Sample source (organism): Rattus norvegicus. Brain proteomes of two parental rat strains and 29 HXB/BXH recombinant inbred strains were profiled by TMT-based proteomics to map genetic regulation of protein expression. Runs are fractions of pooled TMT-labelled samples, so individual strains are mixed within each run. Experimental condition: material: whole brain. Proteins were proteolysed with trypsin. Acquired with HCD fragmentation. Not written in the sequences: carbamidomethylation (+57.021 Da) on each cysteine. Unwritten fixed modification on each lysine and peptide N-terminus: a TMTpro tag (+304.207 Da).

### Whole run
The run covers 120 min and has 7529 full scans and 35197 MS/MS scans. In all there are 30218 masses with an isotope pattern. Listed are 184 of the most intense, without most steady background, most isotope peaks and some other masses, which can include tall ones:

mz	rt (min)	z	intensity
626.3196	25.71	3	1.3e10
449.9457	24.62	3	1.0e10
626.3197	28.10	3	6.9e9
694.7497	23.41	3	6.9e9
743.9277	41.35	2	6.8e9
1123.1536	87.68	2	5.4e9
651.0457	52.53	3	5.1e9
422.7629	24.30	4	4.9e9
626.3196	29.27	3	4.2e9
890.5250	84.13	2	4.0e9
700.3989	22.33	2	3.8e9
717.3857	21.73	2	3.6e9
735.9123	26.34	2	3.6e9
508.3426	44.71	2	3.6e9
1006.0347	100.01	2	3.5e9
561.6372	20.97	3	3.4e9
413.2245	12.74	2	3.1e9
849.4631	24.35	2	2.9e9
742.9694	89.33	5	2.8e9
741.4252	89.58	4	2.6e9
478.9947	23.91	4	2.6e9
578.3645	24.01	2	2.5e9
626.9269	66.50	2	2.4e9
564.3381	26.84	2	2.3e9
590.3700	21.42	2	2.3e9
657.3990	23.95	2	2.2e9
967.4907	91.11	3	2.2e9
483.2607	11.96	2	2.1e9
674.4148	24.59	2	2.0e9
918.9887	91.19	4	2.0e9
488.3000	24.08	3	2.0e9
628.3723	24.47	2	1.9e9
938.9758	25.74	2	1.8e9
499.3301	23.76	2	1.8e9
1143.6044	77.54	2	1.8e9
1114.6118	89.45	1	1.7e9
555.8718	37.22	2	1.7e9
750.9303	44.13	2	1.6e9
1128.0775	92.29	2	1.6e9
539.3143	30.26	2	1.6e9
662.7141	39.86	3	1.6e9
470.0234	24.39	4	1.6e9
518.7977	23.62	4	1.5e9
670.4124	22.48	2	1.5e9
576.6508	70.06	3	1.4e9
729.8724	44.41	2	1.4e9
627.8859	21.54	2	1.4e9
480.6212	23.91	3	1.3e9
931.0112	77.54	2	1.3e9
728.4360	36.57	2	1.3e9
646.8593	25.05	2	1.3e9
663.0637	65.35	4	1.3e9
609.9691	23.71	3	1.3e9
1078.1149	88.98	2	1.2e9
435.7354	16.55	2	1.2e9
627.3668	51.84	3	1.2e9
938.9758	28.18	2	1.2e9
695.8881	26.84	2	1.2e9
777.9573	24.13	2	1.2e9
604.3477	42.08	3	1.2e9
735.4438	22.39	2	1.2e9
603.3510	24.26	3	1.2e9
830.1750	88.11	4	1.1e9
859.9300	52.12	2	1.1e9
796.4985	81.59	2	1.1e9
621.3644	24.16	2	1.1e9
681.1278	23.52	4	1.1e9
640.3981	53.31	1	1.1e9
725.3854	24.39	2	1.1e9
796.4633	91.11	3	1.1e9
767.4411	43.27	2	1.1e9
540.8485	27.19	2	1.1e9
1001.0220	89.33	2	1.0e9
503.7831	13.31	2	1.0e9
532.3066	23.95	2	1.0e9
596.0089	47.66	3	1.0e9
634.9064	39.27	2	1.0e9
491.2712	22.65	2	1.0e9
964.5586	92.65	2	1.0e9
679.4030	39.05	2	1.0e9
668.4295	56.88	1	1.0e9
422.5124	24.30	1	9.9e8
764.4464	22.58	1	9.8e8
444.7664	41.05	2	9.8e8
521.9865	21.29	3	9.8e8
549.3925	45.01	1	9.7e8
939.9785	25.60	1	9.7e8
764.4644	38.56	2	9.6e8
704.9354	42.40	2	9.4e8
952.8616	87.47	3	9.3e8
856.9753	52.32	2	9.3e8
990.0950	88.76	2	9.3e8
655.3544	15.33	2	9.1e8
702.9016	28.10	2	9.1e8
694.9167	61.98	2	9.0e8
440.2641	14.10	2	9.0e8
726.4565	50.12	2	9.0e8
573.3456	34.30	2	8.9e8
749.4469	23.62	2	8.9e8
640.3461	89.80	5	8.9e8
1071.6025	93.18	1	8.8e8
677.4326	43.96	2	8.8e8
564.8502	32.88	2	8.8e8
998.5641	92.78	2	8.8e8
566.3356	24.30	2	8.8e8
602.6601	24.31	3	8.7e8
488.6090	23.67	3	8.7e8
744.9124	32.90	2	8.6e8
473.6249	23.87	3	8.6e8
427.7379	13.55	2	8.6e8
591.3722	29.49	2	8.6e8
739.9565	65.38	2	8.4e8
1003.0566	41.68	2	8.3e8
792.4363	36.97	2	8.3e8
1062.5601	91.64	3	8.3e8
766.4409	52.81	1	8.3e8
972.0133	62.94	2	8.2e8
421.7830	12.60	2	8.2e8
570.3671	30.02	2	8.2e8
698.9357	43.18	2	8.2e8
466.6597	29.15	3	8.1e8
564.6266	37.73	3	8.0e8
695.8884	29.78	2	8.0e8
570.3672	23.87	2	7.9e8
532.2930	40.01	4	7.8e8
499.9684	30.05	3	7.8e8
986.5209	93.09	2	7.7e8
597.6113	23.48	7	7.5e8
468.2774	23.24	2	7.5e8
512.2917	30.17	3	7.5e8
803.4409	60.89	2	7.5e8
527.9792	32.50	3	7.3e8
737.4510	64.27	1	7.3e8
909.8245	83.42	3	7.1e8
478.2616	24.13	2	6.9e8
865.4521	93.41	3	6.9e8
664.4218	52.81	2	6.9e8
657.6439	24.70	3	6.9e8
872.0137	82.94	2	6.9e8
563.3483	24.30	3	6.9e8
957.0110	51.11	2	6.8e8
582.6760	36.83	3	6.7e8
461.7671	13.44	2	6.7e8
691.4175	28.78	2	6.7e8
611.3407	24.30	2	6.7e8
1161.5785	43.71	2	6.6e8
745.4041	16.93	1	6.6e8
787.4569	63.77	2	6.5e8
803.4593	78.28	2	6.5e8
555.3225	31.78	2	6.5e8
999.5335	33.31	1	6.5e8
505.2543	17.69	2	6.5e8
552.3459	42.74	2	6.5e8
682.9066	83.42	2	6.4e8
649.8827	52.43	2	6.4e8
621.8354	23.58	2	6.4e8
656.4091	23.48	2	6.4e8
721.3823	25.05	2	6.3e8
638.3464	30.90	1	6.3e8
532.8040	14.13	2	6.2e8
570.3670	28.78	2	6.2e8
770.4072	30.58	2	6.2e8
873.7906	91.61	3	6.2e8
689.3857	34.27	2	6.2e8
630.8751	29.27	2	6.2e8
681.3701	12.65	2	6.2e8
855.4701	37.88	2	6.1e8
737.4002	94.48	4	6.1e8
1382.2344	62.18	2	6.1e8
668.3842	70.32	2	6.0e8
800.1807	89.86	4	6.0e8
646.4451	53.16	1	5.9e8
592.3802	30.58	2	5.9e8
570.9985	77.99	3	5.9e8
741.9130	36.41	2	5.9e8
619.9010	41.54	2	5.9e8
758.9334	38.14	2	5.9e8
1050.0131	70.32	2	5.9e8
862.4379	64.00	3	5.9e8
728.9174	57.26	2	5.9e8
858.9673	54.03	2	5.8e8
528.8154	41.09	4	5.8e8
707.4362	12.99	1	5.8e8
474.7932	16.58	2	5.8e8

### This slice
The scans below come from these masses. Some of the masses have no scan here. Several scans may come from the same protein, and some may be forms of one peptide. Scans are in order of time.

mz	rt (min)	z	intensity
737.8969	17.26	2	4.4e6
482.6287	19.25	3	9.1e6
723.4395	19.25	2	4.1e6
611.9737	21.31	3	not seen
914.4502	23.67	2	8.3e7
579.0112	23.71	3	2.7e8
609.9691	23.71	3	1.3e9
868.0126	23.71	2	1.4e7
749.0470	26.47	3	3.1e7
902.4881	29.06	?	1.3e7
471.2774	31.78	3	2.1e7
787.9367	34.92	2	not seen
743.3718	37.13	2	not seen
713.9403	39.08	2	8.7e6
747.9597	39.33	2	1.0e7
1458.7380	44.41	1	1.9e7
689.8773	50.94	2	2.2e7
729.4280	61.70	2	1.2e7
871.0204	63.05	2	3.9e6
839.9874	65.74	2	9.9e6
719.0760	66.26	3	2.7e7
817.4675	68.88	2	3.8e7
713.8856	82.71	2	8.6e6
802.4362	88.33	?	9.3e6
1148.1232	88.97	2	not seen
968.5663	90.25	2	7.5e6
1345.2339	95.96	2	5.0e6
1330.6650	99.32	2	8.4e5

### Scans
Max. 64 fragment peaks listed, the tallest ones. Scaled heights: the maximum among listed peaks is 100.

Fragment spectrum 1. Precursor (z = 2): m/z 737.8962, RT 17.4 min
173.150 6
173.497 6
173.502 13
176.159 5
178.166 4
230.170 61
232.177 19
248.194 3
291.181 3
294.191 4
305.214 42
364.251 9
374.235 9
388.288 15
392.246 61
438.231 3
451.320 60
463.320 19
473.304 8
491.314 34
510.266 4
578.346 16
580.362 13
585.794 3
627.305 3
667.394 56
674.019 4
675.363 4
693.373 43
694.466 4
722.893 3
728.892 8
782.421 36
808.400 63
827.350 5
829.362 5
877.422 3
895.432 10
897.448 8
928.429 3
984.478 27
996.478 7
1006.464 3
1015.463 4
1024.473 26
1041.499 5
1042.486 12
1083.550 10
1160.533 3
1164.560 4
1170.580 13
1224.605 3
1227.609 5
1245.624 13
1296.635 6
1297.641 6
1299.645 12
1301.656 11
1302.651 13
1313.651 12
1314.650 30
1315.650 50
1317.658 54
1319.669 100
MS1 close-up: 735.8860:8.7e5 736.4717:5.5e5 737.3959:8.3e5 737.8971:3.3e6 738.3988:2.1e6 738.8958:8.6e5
Fragment ions: 451.320 y1 | 580.362 y2 | 667.394 y3 | 782.421 y4 | 897.448 y5 | 984.478 y6 | 1083.550 y7 | 392.246 b1 | 491.314 b2 | 578.346 b3 | 693.373 b4 | 808.400 b5 | 895.432 b6 | 1024.473 b7 | 473.304 b2-H2O | 675.363 b4-H2O | 877.422 b6-H2O | 1006.464 b7-H2O | 364.251 a1 | 463.320 a2 | 996.478 a7 | 728.892 prec-H2O²⁺ | 305.214 intact tag
Match: SVSDDSEK
Probability correct: 99%
Protein: Cullin-3 (Cul3, B5DF89)

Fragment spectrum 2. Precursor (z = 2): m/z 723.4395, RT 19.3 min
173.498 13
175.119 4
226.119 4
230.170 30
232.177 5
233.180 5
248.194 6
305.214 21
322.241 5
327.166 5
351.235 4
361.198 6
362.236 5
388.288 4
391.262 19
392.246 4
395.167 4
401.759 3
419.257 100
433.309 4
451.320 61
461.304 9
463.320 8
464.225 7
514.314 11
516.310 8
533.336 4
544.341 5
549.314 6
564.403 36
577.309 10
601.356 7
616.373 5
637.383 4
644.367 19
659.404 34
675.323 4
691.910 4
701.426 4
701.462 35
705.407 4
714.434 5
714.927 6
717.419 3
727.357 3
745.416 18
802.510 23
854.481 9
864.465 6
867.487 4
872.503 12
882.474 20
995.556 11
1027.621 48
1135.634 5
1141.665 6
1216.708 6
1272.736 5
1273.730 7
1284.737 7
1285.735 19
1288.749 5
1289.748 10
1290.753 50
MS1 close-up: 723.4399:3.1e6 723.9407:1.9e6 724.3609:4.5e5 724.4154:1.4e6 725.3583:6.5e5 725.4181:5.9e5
Fragment ions: 451.320 y1 | 564.403 y2 | 701.462 y3 | 802.510 y4 | 401.759 y4²⁺ | 1027.621 y6 | 514.314 y6²⁺ | 419.257 b1 | 516.310 b2 | 644.367 b3 | 745.416 b4 | 882.474 b5 | 995.556 b6 | 433.309 y1-H2O | 864.465 b5-H2O | 391.262 a1 | 616.373 a3 | 717.419 a4 | 854.481 a5 | 714.434 prec-H2O²⁺ | 714.927 prec-NH3²⁺ | 226.119 int. PQ | 327.166 int. PQT | 464.225 int. PQTH | 577.309 int. PQTHL | 305.214 intact tag
Match: NPQTHLK
Probability correct: 99%
Protein: Catalase (Cat, P04762)

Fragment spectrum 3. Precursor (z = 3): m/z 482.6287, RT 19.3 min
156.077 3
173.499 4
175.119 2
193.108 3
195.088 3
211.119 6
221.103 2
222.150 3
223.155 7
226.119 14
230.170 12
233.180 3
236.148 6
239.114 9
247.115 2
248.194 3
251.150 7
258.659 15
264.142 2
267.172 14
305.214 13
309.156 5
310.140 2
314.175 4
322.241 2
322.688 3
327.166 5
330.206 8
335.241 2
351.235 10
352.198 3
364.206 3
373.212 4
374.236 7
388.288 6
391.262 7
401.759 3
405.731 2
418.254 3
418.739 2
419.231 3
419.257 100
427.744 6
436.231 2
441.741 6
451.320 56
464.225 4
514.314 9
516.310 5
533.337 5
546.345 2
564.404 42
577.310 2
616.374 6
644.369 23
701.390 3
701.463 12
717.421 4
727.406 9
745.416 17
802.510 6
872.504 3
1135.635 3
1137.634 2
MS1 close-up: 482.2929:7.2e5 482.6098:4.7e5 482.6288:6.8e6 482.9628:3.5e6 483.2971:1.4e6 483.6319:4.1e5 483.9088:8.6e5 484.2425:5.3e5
Same neutral mass as scan 2, in a different charge state and at about the same time. Shared peaks include that scan's b3, b4, y1, y2, y3, y4, y4²⁺ and y6²⁺.
Fragment ions: 451.320 y1 | 564.404 y2 | 701.463 y3 | 351.235 y3²⁺ | 802.510 y4 | 401.759 y4²⁺ | 514.314 y6²⁺ | 419.257 b1 | 516.310 b2 | 644.369 b3 | 745.416 b4 | 441.741 b5²⁺ | 727.406 b4-H2O | 391.262 a1 | 616.374 a3 | 717.421 a4 | 211.119 int. TH-CO | 221.103 int. TH-H2O | 223.155 int. HL-CO | 226.119 int. PQ | 239.114 int. TH | 251.150 int. HL | 309.156 int. PQT-H2O | 327.166 int. PQT | 352.198 int. THL | 464.225 int. PQTH | 577.310 int. PQTHL | 305.214 intact tag
Match: NPQTHLK
Probability correct: 99%
Protein: Catalase (Cat, P04762)

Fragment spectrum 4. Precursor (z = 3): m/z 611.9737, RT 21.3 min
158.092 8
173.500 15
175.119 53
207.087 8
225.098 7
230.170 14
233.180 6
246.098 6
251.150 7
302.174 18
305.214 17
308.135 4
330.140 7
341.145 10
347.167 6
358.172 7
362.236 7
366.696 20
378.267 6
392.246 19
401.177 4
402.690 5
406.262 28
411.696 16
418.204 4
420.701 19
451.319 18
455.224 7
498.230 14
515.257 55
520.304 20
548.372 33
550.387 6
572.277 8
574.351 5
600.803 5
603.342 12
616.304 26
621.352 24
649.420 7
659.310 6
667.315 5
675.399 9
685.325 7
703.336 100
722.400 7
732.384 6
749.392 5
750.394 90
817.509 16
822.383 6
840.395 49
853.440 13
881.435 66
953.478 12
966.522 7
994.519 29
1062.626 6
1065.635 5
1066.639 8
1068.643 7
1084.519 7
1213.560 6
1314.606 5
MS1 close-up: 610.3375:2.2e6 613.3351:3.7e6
Fragment ions: 175.119 y1 | 347.167 y3 | 418.204 y4 | 515.257 y5 | 616.304 y6 | 703.336 y7 | 840.395 y8 | 420.701 y8²⁺ | 953.478 y9 | 1084.519 y10 | 1213.560 y11 | 1314.606 y12 | 392.246 b1 | 520.304 b2 | 621.352 b3 | 750.394 b4 | 881.435 b5 | 994.519 b6 | 158.092 y1-NH3 | 330.140 y3-NH3 | 401.177 y4-NH3 | 498.230 y5-NH3 | 685.325 y7-H2O | 822.383 y8-H2O | 411.696 y8-H2O²⁺ | 603.342 b3-H2O | 732.384 b4-H2O | 600.803 b8-H2O²⁺ | 722.400 a4 | 853.440 a5 | 966.522 a6 | 207.087 int. HS-H2O | 225.098 int. HS | 251.150 int. LH | 341.145 int. PAGD | 305.214 intact tag
Match: SQTEMLHSTPAGDR
Probability correct: 99%
Protein: Transmembrane protein 41B (Tmem41b, Q5FVN2)

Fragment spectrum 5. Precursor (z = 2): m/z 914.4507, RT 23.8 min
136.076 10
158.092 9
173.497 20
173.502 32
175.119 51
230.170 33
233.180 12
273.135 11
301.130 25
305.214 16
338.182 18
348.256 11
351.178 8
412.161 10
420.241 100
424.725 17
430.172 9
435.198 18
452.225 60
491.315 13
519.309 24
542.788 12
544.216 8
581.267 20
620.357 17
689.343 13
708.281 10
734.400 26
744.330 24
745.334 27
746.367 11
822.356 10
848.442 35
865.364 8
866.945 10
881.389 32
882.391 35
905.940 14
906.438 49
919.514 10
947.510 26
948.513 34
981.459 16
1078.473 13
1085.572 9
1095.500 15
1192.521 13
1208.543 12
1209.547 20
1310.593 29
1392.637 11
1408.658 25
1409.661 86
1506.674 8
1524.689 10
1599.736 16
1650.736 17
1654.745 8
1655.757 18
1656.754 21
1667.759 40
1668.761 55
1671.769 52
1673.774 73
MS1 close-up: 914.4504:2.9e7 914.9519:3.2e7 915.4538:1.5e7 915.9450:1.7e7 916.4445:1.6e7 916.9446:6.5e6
Fragment ions: 175.119 y1 | 338.182 y2 | 452.225 y3 | 581.267 y4 | 744.330 y5 | 881.389 y6 | 1208.543 y9 | 1408.658 y11 | 420.241 b1 | 519.309 b2 | 620.357 b3 | 734.400 b4 | 848.442 b5 | 947.510 b6 | 542.788 b7²⁺ | 158.092 y1-NH3 | 435.198 y3-NH3 | 491.315 a2 | 919.514 a6 | 905.940 prec-NH3²⁺ | 351.178 int. NVH | 412.161 int. HYE-H2O | 430.172 int. HYE | 544.216 int. HYEN | 136.076 imm Y | 305.214 intact tag | 882.391 y6 13C
Match: DVTNNVHYENYR
Probability correct: 99%
Protein: Septin (Septin7, A2VCW8)

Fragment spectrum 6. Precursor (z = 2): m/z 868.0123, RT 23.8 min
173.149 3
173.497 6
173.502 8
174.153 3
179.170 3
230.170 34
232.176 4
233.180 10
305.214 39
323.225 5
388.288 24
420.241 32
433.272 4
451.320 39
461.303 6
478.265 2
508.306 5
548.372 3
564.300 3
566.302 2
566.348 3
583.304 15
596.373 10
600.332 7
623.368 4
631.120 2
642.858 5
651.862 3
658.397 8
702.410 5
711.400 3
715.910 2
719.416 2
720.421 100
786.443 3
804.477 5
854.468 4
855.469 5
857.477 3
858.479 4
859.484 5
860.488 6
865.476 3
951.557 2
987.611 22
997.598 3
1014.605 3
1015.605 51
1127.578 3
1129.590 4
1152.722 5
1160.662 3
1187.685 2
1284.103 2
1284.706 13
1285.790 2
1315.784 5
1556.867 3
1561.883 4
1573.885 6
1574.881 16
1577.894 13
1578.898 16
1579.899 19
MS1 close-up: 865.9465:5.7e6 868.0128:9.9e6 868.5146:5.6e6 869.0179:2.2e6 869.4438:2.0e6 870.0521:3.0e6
Fragment ions: 451.320 y1 | 566.348 y2 | 623.368 y3 | 720.421 y4 | 1152.722 y5 | 1315.784 y6 | 658.397 y6²⁺ | 420.241 b1 | 583.304 b2 | 1015.605 b3 | 1284.706 b6 | 642.858 b6²⁺ | 702.410 y4-H2O | 997.598 b3-H2O | 987.611 a3 | 596.373 int. YK | 305.214 intact tag
Match: DYKPGDK
Probability correct: 99%
Protein: Unconventional myosin-Va (Myo5a, Q9QYF3)

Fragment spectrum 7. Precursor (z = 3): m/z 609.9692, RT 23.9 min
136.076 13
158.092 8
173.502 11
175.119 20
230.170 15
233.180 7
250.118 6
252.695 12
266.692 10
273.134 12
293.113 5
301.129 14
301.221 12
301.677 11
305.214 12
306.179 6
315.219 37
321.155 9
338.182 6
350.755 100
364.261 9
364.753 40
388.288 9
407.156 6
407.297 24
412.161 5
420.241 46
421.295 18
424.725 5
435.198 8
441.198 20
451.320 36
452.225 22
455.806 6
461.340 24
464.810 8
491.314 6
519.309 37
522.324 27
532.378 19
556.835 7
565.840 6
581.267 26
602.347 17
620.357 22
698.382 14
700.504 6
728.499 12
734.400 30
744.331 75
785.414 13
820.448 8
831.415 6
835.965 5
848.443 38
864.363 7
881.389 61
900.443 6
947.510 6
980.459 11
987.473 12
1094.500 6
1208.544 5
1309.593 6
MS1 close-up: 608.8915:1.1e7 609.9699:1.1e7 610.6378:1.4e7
The same neutral mass as scan 5, at another charge and at about the same time. Recurring here: that scan's b6, y1, y2, y3, y4, y5, y6 and y9.
Fragment ions: 175.119 y1 | 338.182 y2 | 452.225 y3 | 581.267 y4 | 744.331 y5 | 881.389 y6 | 441.198 y6²⁺ | 980.459 y7 | 1094.500 y8 | 1208.544 y9 | 1309.593 y10 | 420.241 b1 | 519.309 b2 | 620.357 b3 | 734.400 b4 | 848.443 b5 | 947.510 b6 | 158.092 y1-NH3 | 321.155 y2-NH3 | 435.198 y3-NH3 | 864.363 y6-NH3 | 602.347 b3-H2O | 831.415 b5-NH3 | 491.314 a2 | 820.448 a5 | 273.134 int. HY-CO | 293.113 int. YE | 301.129 int. HY | 407.156 int. YEN | 136.076 imm Y | 305.214 intact tag
Match: DVTNNVHYENYR
Probability correct: 99%
Protein: Septin (Septin7, A2VCW8)

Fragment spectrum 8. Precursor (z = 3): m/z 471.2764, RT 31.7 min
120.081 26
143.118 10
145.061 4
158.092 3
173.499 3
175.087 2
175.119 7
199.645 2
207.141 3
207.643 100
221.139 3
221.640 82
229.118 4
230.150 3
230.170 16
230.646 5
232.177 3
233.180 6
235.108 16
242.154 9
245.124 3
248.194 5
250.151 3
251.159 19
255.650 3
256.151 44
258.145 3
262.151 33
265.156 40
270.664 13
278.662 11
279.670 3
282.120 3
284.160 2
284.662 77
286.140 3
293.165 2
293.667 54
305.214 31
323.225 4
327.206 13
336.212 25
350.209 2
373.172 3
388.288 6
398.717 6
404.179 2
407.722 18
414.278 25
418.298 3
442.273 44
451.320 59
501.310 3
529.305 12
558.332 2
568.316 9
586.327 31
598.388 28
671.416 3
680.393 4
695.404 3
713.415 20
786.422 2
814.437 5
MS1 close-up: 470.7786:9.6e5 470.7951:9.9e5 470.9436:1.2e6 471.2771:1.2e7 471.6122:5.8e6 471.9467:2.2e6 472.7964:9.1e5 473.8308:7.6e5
Fragment ions: 451.320 y1 | 598.388 y2 | 713.415 y3 | 442.273 b1 | 221.640 b1²⁺ | 529.305 b2 | 265.156 b2²⁺ | 586.327 b3 | 293.667 b3²⁺ | 350.209 b4²⁺ | 814.437 b5 | 407.722 b5²⁺ | 695.404 y3-H2O | 256.151 b2-H2O²⁺ | 568.316 b3-H2O | 284.662 b3-H2O²⁺ | 398.717 b5-H2O²⁺ | 414.278 a1 | 501.310 a2 | 558.332 a3 | 145.061 int. SG | 229.118 int. ID | 258.145 int. SGI | 286.140 int. GID | 373.172 int. SGID | 120.081 imm F | 305.214 intact tag
Match: HSGIDFK
Probability correct: 99%
Protein: Scaffold protein ILK (Ilk, Q99J82)

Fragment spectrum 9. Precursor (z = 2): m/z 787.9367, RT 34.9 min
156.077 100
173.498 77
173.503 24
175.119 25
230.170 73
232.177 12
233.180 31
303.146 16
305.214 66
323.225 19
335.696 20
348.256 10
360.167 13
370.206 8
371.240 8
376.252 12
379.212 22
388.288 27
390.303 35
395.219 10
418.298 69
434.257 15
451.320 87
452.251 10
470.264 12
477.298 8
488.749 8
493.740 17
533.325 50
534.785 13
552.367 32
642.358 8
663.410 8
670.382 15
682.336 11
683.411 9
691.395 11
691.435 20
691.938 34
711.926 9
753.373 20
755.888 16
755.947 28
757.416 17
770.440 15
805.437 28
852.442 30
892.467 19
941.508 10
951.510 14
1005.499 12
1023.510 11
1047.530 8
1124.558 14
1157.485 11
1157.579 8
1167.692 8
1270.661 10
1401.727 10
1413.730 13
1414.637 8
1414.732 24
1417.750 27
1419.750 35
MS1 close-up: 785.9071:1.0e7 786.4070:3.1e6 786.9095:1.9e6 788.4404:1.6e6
Fragment ions: 451.320 y1 | 552.367 y2 | 683.411 y3 | 770.440 y4 | 941.508 y6 | 1157.579 y8 | 418.298 b1 | 533.325 b2 | 691.395 b4 | 805.437 b5 | 892.467 b6 | 1023.510 b7 | 1124.558 b8 | 1005.499 b7-H2O | 390.303 a1 | 305.214 intact tag
Match: LDTGNSMTK
Probability correct: 99%
Protein: Centrosomal protein of 41 kDa (Cep41, A6IEH4)

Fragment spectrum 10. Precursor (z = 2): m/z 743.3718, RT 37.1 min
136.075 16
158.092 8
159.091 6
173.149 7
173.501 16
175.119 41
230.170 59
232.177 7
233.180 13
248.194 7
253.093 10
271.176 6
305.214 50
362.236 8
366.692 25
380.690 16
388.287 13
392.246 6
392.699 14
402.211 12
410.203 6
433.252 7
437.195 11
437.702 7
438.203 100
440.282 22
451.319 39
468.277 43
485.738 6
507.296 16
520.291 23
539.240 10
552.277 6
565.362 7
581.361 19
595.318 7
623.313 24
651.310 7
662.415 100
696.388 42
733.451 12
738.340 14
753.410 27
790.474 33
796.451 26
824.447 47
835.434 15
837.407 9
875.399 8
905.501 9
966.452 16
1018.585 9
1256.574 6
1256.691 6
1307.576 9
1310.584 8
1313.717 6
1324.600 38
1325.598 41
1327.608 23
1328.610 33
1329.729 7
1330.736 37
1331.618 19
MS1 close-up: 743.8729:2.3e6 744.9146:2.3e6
Fragment ions: 175.119 y1 | 520.291 y4 | 835.434 y7 | 362.236 b1 | 651.310 b3 | 738.340 b4 | 837.407 b5 | 966.452 b6 | 158.092 y1-NH3 | 271.176 y2-NH3 | 623.313 a3 | 305.214 intact tag
Match: GCESVEMTLR
Probability correct: 90%
Protein: Signal-induced proliferation-associated 1-like protein 1 (Sipa1l1, O35412)

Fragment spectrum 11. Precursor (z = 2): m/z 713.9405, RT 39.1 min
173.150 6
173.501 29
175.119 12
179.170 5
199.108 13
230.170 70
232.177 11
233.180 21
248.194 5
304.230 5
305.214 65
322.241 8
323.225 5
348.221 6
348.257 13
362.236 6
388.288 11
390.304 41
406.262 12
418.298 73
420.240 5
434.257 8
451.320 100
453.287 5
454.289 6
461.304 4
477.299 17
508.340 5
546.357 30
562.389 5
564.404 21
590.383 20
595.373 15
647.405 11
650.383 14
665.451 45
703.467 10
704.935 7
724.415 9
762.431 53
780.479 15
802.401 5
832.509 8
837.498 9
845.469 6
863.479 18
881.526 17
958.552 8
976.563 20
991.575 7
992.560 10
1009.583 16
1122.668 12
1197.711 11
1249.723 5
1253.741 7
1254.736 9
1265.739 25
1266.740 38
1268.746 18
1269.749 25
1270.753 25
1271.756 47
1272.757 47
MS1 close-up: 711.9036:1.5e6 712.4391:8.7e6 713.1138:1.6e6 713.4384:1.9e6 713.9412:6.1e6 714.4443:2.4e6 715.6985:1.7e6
Fragment ions: 451.320 y1 | 564.404 y2 | 665.451 y3 | 780.479 y4 | 881.526 y5 | 1009.583 y6 | 418.298 b1 | 546.357 b2 | 647.405 b3 | 762.431 b4 | 863.479 b5 | 976.563 b6 | 991.575 y6-H2O | 992.560 y6-NH3 | 845.469 b5-H2O | 958.552 b6-H2O | 390.304 a1 | 704.935 prec-H2O²⁺ | 305.214 intact tag
Match: IQTDTIK
Probability correct: 99%
Protein: Protein GOLM2 (Golm2, D3ZW58)

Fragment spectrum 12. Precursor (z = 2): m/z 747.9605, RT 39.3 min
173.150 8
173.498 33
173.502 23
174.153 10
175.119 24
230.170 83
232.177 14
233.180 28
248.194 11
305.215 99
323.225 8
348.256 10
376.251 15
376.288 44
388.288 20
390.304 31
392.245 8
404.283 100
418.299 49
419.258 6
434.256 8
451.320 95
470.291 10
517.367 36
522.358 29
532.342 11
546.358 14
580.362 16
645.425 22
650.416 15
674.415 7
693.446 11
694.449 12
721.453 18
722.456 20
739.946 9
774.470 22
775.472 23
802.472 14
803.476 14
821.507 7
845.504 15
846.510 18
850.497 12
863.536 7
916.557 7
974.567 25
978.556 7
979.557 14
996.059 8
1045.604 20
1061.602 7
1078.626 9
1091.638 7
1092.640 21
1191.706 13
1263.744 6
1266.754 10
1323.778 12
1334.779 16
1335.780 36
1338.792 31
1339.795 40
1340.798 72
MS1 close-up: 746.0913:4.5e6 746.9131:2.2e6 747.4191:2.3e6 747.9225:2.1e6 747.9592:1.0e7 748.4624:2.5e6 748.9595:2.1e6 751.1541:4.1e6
Fragment ions: 451.320 y1 | 522.358 y2 | 650.416 y3 | 721.453 y4 | 850.497 y5 | 978.556 y6 | 1091.638 y7 | 404.283 b1 | 517.367 b2 | 645.425 b3 | 774.470 b4 | 845.504 b5 | 376.288 a1 | 305.215 intact tag
Match: VLQEAQAK
Probability correct: 99%
Protein: Transmembrane 6 superfamily member 1 (Tm6sf1, A0A8I5XWV4)

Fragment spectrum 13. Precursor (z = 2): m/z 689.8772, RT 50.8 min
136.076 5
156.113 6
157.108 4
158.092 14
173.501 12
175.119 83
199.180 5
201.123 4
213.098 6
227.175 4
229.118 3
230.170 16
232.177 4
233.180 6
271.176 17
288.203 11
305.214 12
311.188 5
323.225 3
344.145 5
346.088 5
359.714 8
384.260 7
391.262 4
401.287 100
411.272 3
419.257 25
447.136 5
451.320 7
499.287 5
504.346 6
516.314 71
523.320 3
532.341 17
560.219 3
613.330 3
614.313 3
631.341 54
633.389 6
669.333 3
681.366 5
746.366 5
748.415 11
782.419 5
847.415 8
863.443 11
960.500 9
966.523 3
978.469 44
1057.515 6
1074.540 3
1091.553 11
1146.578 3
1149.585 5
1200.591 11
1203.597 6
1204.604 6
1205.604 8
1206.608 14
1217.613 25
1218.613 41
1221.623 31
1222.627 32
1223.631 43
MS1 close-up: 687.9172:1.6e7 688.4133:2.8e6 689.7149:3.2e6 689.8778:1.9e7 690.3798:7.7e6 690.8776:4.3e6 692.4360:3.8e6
Fragment ions: 175.119 y1 | 288.203 y2 | 516.314 y4 | 631.341 y5 | 746.366 y6 | 847.415 y7 | 532.341 b3 | 633.389 b4 | 748.415 b5 | 863.443 b6 | 1091.553 b8 | 157.108 y1-H2O | 158.092 y1-NH3 | 271.176 y2-NH3 | 499.287 y4-NH3 | 613.330 y5-H2O | 614.313 y5-NH3 | 504.346 a3 | 681.366 prec-NH3²⁺ | 344.145 int. DEV | 305.214 intact tag
Match: GAVTDDEVIR
Probability correct: 99%
Protein: THO complex subunit 7 (Thoc7, F1LXS6)

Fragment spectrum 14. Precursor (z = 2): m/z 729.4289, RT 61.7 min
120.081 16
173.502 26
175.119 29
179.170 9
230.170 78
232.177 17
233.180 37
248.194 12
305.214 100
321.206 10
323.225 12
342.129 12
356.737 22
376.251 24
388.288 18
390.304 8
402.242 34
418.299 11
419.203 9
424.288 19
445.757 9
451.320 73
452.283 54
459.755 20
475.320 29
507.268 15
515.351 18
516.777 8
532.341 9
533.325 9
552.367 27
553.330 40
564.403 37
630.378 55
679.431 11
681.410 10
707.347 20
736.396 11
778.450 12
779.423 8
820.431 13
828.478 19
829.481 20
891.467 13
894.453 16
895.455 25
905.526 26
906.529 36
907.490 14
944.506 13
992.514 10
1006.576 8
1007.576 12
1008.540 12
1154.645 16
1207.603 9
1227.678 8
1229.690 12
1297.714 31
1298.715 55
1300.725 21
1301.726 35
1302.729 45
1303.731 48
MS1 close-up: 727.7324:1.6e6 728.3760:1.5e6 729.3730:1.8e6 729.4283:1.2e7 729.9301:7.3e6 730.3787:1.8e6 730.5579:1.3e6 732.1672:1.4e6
Fragment ions: 451.320 y1 | 564.403 y2 | 679.431 y3 | 905.526 y5 | 1006.576 y6 | 452.283 b1 | 553.330 b2 | 779.423 b4 | 894.453 b5 | 424.288 a1 | 342.129 int. PED | 120.081 imm F | 305.214 intact tag
Match: FTPEDLK
Probability correct: 95%
Protein: Centrosomal protein of 41 kDa (Cep41, A6IEH4)

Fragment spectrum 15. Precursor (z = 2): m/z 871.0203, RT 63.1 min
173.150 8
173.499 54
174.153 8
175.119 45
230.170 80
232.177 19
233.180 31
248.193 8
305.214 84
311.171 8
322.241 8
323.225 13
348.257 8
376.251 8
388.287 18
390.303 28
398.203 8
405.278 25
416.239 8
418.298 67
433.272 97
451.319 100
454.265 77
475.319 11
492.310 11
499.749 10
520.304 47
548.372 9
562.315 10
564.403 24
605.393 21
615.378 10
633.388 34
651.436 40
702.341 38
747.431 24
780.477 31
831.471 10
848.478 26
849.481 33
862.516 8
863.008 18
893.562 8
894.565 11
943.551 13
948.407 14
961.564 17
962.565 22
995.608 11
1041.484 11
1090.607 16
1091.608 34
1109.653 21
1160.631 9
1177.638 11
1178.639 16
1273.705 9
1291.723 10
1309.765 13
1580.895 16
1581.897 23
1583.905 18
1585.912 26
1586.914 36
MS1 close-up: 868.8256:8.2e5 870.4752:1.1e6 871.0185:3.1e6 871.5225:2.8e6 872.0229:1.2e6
Fragment ions: 451.319 y1 | 564.403 y2 | 651.436 y3 | 780.477 y4 | 893.562 y5 | 433.272 b1 | 520.304 b2 | 633.388 b3 | 747.431 b4 | 848.478 b5 | 961.564 b6 | 1090.607 b7 | 1177.638 b8 | 615.378 b3-H2O | 943.551 b6-H2O | 1273.705 b9-NH3 | 405.278 a1 | 492.310 a2 | 605.393 a3 | 305.214 intact tag | 1178.639 b8 13C
Match: QSINTIESLK
Probability correct: 99%
Protein: Exocyst complex component 3 (Exoc3, Q62825)

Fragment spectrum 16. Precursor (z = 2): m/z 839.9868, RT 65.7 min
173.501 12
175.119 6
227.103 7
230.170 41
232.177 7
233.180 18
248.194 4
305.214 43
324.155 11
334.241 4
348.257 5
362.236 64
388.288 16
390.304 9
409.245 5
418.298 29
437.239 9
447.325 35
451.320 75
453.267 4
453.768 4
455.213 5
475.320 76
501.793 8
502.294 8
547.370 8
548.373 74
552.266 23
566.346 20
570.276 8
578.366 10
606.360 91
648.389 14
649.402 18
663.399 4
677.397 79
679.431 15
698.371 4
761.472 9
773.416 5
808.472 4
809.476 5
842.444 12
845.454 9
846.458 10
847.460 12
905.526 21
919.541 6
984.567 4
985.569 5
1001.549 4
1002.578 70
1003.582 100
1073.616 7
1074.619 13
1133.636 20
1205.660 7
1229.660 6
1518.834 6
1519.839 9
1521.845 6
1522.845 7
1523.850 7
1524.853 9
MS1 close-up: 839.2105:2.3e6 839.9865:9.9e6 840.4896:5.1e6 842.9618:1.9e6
Fragment ions: 451.320 y1 | 566.346 y2 | 679.431 y3 | 808.472 y4 | 905.526 y5 | 453.267 y5²⁺ | 1002.578 y6 | 501.793 y6²⁺ | 1073.616 y7 | 362.236 b1 | 475.320 b2 | 606.360 b3 | 677.397 b4 | 984.567 y6-H2O | 334.241 a1 | 447.325 a2 | 578.366 a3 | 649.402 a4 | 227.103 int. PE | 324.155 int. PPE | 437.239 int. PPEI | 455.213 int. PEID | 552.266 int. PPEID | 305.214 intact tag | 453.768 y5²⁺ 13C | 502.294 y6²⁺ 13C
Match: GIMAPPEIDK
Probability correct: 99%
Protein: CRACD like (Cracdl, A0A8I6AQQ3)

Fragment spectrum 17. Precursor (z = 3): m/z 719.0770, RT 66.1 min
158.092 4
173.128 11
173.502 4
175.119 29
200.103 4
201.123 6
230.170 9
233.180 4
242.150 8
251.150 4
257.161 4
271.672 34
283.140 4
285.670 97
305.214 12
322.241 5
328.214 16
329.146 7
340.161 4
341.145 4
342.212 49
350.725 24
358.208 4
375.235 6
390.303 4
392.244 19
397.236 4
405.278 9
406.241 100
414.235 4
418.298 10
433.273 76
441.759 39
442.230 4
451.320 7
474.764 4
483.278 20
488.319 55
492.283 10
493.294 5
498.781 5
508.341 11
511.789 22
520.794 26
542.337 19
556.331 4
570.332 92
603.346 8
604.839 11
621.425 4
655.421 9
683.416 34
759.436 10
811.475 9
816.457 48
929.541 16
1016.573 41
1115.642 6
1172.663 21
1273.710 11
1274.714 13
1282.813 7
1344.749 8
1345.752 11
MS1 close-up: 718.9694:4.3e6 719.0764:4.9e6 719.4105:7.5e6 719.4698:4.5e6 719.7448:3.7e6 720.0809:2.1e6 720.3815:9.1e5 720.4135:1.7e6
Fragment ions: 175.119 y1 | 375.235 y3 | 488.319 y4 | 603.346 y5 | 759.436 y7 | 816.457 y8 | 929.541 y9 | 1016.573 y10 | 1115.642 y11 | 1172.663 y12 | 1273.710 y13 | 1344.749 y14 | 433.273 b1 | 570.332 b2 | 285.670 b2²⁺ | 683.416 b3 | 342.212 b3²⁺ | 811.475 b4 | 406.241 b4²⁺ | 441.759 b5²⁺ | 492.283 b6²⁺ | 520.794 b7²⁺ | 158.092 y1-NH3 | 257.161 y2-NH3 | 358.208 y3-NH3 | 397.236 b4-H2O²⁺ | 483.278 b6-H2O²⁺ | 511.789 b7-H2O²⁺ | 604.839 b9-H2O²⁺ | 405.278 a1 | 542.337 a2 | 655.421 a3 | 173.128 int. SL-CO | 200.103 int. QA | 201.123 int. SL | 242.150 int. LQ | 251.150 int. HL | 329.146 int. GGVD | 414.235 int. LQAT | 305.214 intact tag | 1274.714 y13 13C | 1345.752 y14 13C
Match: QHLQATGVSLGGVDLTVR
Probability correct: 99%
Protein: Cullin-3 (Cul3, B5DF89)

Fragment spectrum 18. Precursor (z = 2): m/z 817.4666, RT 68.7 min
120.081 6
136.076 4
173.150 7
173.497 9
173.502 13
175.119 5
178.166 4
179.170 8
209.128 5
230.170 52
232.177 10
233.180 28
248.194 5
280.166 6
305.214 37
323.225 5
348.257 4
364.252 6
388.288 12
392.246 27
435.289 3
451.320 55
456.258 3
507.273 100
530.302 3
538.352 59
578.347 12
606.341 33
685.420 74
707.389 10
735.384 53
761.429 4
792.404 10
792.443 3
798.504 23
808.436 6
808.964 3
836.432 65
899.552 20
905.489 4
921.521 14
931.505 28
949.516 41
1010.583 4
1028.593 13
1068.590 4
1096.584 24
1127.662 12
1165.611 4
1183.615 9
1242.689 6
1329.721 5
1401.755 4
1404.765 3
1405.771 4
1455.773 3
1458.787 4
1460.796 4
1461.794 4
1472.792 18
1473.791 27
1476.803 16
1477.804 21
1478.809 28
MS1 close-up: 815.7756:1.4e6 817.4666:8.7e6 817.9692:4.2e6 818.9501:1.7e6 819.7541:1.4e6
Fragment ions: 451.320 y1 | 538.352 y2 | 685.420 y3 | 798.504 y4 | 899.552 y5 | 1028.593 y6 | 1127.662 y7 | 1242.689 y8 | 392.246 b1 | 507.273 b2 | 606.341 b3 | 735.384 b4 | 836.432 b5 | 949.516 b6 | 1096.584 b7 | 1183.615 b8 | 1010.583 y6-H2O | 931.505 b6-H2O | 1165.611 b8-H2O | 364.252 a1 | 578.347 a3 | 707.389 a4 | 808.436 a5 | 921.521 a6 | 1068.590 a7 | 120.081 imm F | 305.214 intact tag
Match: SDVETIFSK
Probability correct: 99%
Protein: RALY heterogeneous nuclear ribonucleoprotein (Raly, E9PTI6)

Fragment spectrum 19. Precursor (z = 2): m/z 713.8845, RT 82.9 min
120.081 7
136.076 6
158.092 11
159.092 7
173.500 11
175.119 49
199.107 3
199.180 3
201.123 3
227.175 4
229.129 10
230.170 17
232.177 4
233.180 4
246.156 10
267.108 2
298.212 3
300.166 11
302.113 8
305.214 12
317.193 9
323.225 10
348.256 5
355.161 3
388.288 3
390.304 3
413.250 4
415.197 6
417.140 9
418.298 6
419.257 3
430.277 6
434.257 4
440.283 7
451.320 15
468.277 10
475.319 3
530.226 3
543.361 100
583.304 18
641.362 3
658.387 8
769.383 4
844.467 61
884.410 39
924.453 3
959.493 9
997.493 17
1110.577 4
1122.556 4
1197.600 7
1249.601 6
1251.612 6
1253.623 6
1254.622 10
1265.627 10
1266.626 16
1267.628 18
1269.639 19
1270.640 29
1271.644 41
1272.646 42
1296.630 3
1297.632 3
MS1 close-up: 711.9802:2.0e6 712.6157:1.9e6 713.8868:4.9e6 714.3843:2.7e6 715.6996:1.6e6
Fragment ions: 175.119 y1 | 246.156 y2 | 317.193 y3 | 430.277 y4 | 543.361 y5 | 658.387 y6 | 844.467 y7 | 959.493 y8 | 468.277 b1 | 583.304 b2 | 769.383 b3 | 884.410 b4 | 997.493 b5 | 1110.577 b6 | 158.092 y1-NH3 | 229.129 y2-NH3 | 300.166 y3-NH3 | 413.250 y4-NH3 | 641.362 y6-NH3 | 440.283 a1 | 199.180 int. LL-CO | 227.175 int. LL | 298.212 int. LLA | 302.113 int. DW | 415.197 int. WDL | 417.140 int. DWD | 530.226 int. DWDL | 136.076 imm Y | 159.092 imm W | 305.214 intact tag
Match: YDWDLLAAR
Probability correct: 99%
Protein: 116 kDa U5 small nuclear ribonucleoprotein component (Eftud2, F1LM66)

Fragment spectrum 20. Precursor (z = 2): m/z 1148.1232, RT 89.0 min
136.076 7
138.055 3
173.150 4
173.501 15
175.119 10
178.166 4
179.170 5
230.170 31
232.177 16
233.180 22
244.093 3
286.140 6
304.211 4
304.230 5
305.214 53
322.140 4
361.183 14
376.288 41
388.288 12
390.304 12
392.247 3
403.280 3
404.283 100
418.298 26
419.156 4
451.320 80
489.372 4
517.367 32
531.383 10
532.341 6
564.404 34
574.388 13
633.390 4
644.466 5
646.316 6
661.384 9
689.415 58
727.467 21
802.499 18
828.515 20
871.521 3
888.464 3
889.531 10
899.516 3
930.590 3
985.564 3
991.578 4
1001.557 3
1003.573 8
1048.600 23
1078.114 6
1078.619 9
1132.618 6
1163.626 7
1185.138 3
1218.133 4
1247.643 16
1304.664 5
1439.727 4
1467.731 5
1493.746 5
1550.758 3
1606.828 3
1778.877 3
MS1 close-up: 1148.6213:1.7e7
Fragment ions: 451.320 y1 | 564.404 y2 | 727.467 y3 | 828.515 y4 | 991.578 y5 | 1048.600 y6 | 1163.626 y7 | 1493.746 y10 | 1606.828 y11 | 1778.877 y13 | 404.283 b1 | 517.367 b2 | 574.388 b3 | 689.415 b4 | 802.499 b5 | 889.531 b6 | 1003.573 b7 | 1132.618 b8 | 1247.643 b9 | 1304.664 b10 | 1467.731 b11 | 871.521 b6-H2O | 985.564 b7-H2O | 1550.758 b12-H2O | 376.288 a1 | 489.372 a2 | 1439.727 a11 | 244.093 int. NE | 286.140 int. LGD | 322.140 int. GYT | 136.076 imm Y | 305.214 intact tag
Match: VLGDLSNEDGYTYLK
Probability correct: 99%
Protein: Methylcrotonoyl-CoA carboxylase subunit alpha, mitochondrial (Mccc1, Q5I0C3)

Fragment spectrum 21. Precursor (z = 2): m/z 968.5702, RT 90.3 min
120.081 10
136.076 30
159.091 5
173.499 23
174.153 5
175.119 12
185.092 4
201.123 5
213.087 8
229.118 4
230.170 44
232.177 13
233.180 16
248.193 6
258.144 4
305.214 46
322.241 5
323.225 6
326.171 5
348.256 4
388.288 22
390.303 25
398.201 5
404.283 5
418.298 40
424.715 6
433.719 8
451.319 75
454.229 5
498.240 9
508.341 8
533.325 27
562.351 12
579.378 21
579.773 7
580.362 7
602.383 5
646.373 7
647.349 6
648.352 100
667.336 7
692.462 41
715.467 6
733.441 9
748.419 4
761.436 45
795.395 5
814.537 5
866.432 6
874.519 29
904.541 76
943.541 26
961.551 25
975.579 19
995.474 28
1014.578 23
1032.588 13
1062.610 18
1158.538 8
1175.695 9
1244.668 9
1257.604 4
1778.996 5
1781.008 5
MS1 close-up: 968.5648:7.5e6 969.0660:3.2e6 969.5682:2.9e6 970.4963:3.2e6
Fragment ions: 451.319 y1 | 579.378 y2 | 692.462 y3 | 904.541 y5 | 975.579 y6 | 1062.610 y7 | 1175.695 y8 | 418.298 b1 | 533.325 b2 | 648.352 b3 | 761.436 b4 | 874.519 b5 | 961.551 b6 | 1032.588 b7 | 1244.668 b9 | 562.351 y2-NH3 | 943.541 b6-H2O | 1014.578 b7-H2O | 390.303 a1 | 733.441 a4 | 185.092 int. PD-CO | 201.123 int. LS | 213.087 int. PD | 229.118 int. DI | 326.171 int. PDL | 454.229 int. PDLQ | 305.214 intact tag
Match: IDDILSAPDLQK
Probability correct: 90%
Protein: Armadillo repeat-containing X-linked protein 1 (Armcx1, Q5U310)

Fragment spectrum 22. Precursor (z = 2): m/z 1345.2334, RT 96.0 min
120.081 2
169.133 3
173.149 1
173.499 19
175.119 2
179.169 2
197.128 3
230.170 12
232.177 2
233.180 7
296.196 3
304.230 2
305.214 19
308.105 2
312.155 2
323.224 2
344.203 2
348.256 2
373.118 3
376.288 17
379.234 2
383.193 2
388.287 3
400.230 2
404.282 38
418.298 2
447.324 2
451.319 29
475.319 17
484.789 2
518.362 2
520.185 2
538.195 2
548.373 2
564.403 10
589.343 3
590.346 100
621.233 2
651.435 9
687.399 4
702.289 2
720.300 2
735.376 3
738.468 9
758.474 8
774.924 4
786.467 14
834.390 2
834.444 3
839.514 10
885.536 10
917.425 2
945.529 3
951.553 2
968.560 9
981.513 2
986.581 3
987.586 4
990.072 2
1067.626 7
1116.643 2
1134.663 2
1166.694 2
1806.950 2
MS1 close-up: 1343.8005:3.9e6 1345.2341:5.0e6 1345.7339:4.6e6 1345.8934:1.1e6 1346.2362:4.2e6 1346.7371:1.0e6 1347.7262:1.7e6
Fragment ions: 451.319 y1 | 564.403 y2 | 651.435 y3 | 738.468 y4 | 839.514 y5 | 968.560 y6 | 1067.626 y7 | 1166.694 y8 | 404.282 b1 | 475.319 b2 | 590.346 b3 | 687.399 b4 | 786.467 b5 | 885.536 b6 | 986.581 b7 | 376.288 a1 | 447.324 a2 | 758.474 a5 | 169.133 int. PV-CO | 197.128 int. PV | 296.196 int. PVV | 308.105 int. FC | 312.155 int. DPV | 383.193 int. ADPV | 538.195 int. TFCE | 120.081 imm F | 305.214 intact tag | 987.586 b7 13C
Match: VADPVVTFCETVVETSSLK
Probability correct: 99%
Protein: 116 kDa U5 small nuclear ribonucleoprotein component (Eftud2, F1LM66)

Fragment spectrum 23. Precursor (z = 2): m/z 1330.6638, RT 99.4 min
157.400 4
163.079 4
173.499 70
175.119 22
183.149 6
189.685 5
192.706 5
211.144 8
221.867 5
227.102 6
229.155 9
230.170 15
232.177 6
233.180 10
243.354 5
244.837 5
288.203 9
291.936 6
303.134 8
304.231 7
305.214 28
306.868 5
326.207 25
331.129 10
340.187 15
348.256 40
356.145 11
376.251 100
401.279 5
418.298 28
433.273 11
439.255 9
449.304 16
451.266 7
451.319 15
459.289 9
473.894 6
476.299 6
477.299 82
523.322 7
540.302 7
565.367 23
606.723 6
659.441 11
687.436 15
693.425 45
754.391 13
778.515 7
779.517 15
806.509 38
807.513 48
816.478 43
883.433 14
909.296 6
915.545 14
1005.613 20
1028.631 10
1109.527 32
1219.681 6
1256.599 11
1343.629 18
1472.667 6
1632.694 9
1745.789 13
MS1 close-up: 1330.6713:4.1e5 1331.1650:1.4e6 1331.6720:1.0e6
Fragment ions: 175.119 y1 | 288.203 y2 | 451.266 y3 | 754.391 y6 | 883.433 y7 | 1109.527 y9 | 1256.599 y10 | 1343.629 y11 | 1472.667 y12 | 1632.694 y13 | 1745.789 y14 | 376.251 b1 | 477.299 b2 | 687.436 b4 | 816.478 b5 | 915.545 b6 | 1028.631 b7 | 459.289 b2-H2O | 348.256 a1 | 449.304 a2 | 659.441 a4 | 183.149 int. PI-CO | 211.144 int. PI | 227.102 int. PE | 340.187 int. PIE | 356.145 int. PEE | 439.255 int. PIEV | 305.214 intact tag
Match: ATPIEVLCESFPEEMATYLR
Probability correct: 99%
Protein: Casein kinase I isoform gamma-2 (Csnk1g2, Q62762)

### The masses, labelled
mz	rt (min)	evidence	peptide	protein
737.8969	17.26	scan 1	SVSDDSEK	Cul3
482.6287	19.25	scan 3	NPQTHLK	Cat
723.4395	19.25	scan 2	NPQTHLK	Cat
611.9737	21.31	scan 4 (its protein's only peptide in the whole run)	SQTEMLHSTPAGDR	Tmem41b (rests on one peptide)
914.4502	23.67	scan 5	DVTNNVHYENYR	Septin7
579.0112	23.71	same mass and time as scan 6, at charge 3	DYKPGDK	Myo5a
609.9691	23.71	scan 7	DVTNNVHYENYR	Septin7
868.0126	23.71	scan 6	DYKPGDK	Myo5a
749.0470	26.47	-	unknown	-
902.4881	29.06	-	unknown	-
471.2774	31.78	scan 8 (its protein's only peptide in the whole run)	HSGIDFK	Ilk (rests on one peptide)
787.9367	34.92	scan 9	LDTGNSMTK	Cep41
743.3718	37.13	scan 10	GCESVEMTLR	Sipa1l1
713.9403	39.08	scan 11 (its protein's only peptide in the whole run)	IQTDTIK	Golm2 (rests on one peptide)
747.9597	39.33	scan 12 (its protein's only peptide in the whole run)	VLQEAQAK	Tm6sf1 (rests on one peptide)
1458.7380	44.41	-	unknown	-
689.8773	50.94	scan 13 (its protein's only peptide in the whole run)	GAVTDDEVIR	Thoc7 (rests on one peptide)
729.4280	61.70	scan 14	FTPEDLK	Cep41
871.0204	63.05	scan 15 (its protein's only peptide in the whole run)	QSINTIESLK	Exoc3 (rests on one peptide)
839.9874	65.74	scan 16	GIMAPPEIDK	Cracdl
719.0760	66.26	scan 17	QHLQATGVSLGGVDLTVR	Cul3
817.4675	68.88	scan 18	SDVETIFSK	Raly
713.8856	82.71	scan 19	YDWDLLAAR	Eftud2
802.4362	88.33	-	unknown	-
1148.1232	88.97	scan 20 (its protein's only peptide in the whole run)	VLGDLSNEDGYTYLK	Mccc1 (rests on one peptide)
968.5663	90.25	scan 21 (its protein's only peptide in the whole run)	IDDILSAPDLQK	Armcx1 (rests on one peptide)
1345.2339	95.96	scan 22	VADPVVTFCETVVETSSLK	Eftud2
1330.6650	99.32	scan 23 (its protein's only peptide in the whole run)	ATPIEVLCESFPEEMATYLR	Csnk1g2 (rests on one peptide)

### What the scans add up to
- Scans 1 and 17: 2 peptides of Cullin-3 (Cul3, B5DF89). These scans cover residues 445-452 and 489-506 of its 768 residues.
- Scans 9 and 14: 2 peptides of Centrosomal protein of 41 kDa (Cep41, A6IEH4). These scans cover residues 30-38 and 302-308 of its 373 residues.
- Scans 19 and 22: 2 peptides of 116 kDa U5 small nuclear ribonucleoprotein component (Eftud2, F1LM66). These scans cover residues 652-670 and 719-727 of its 969 residues.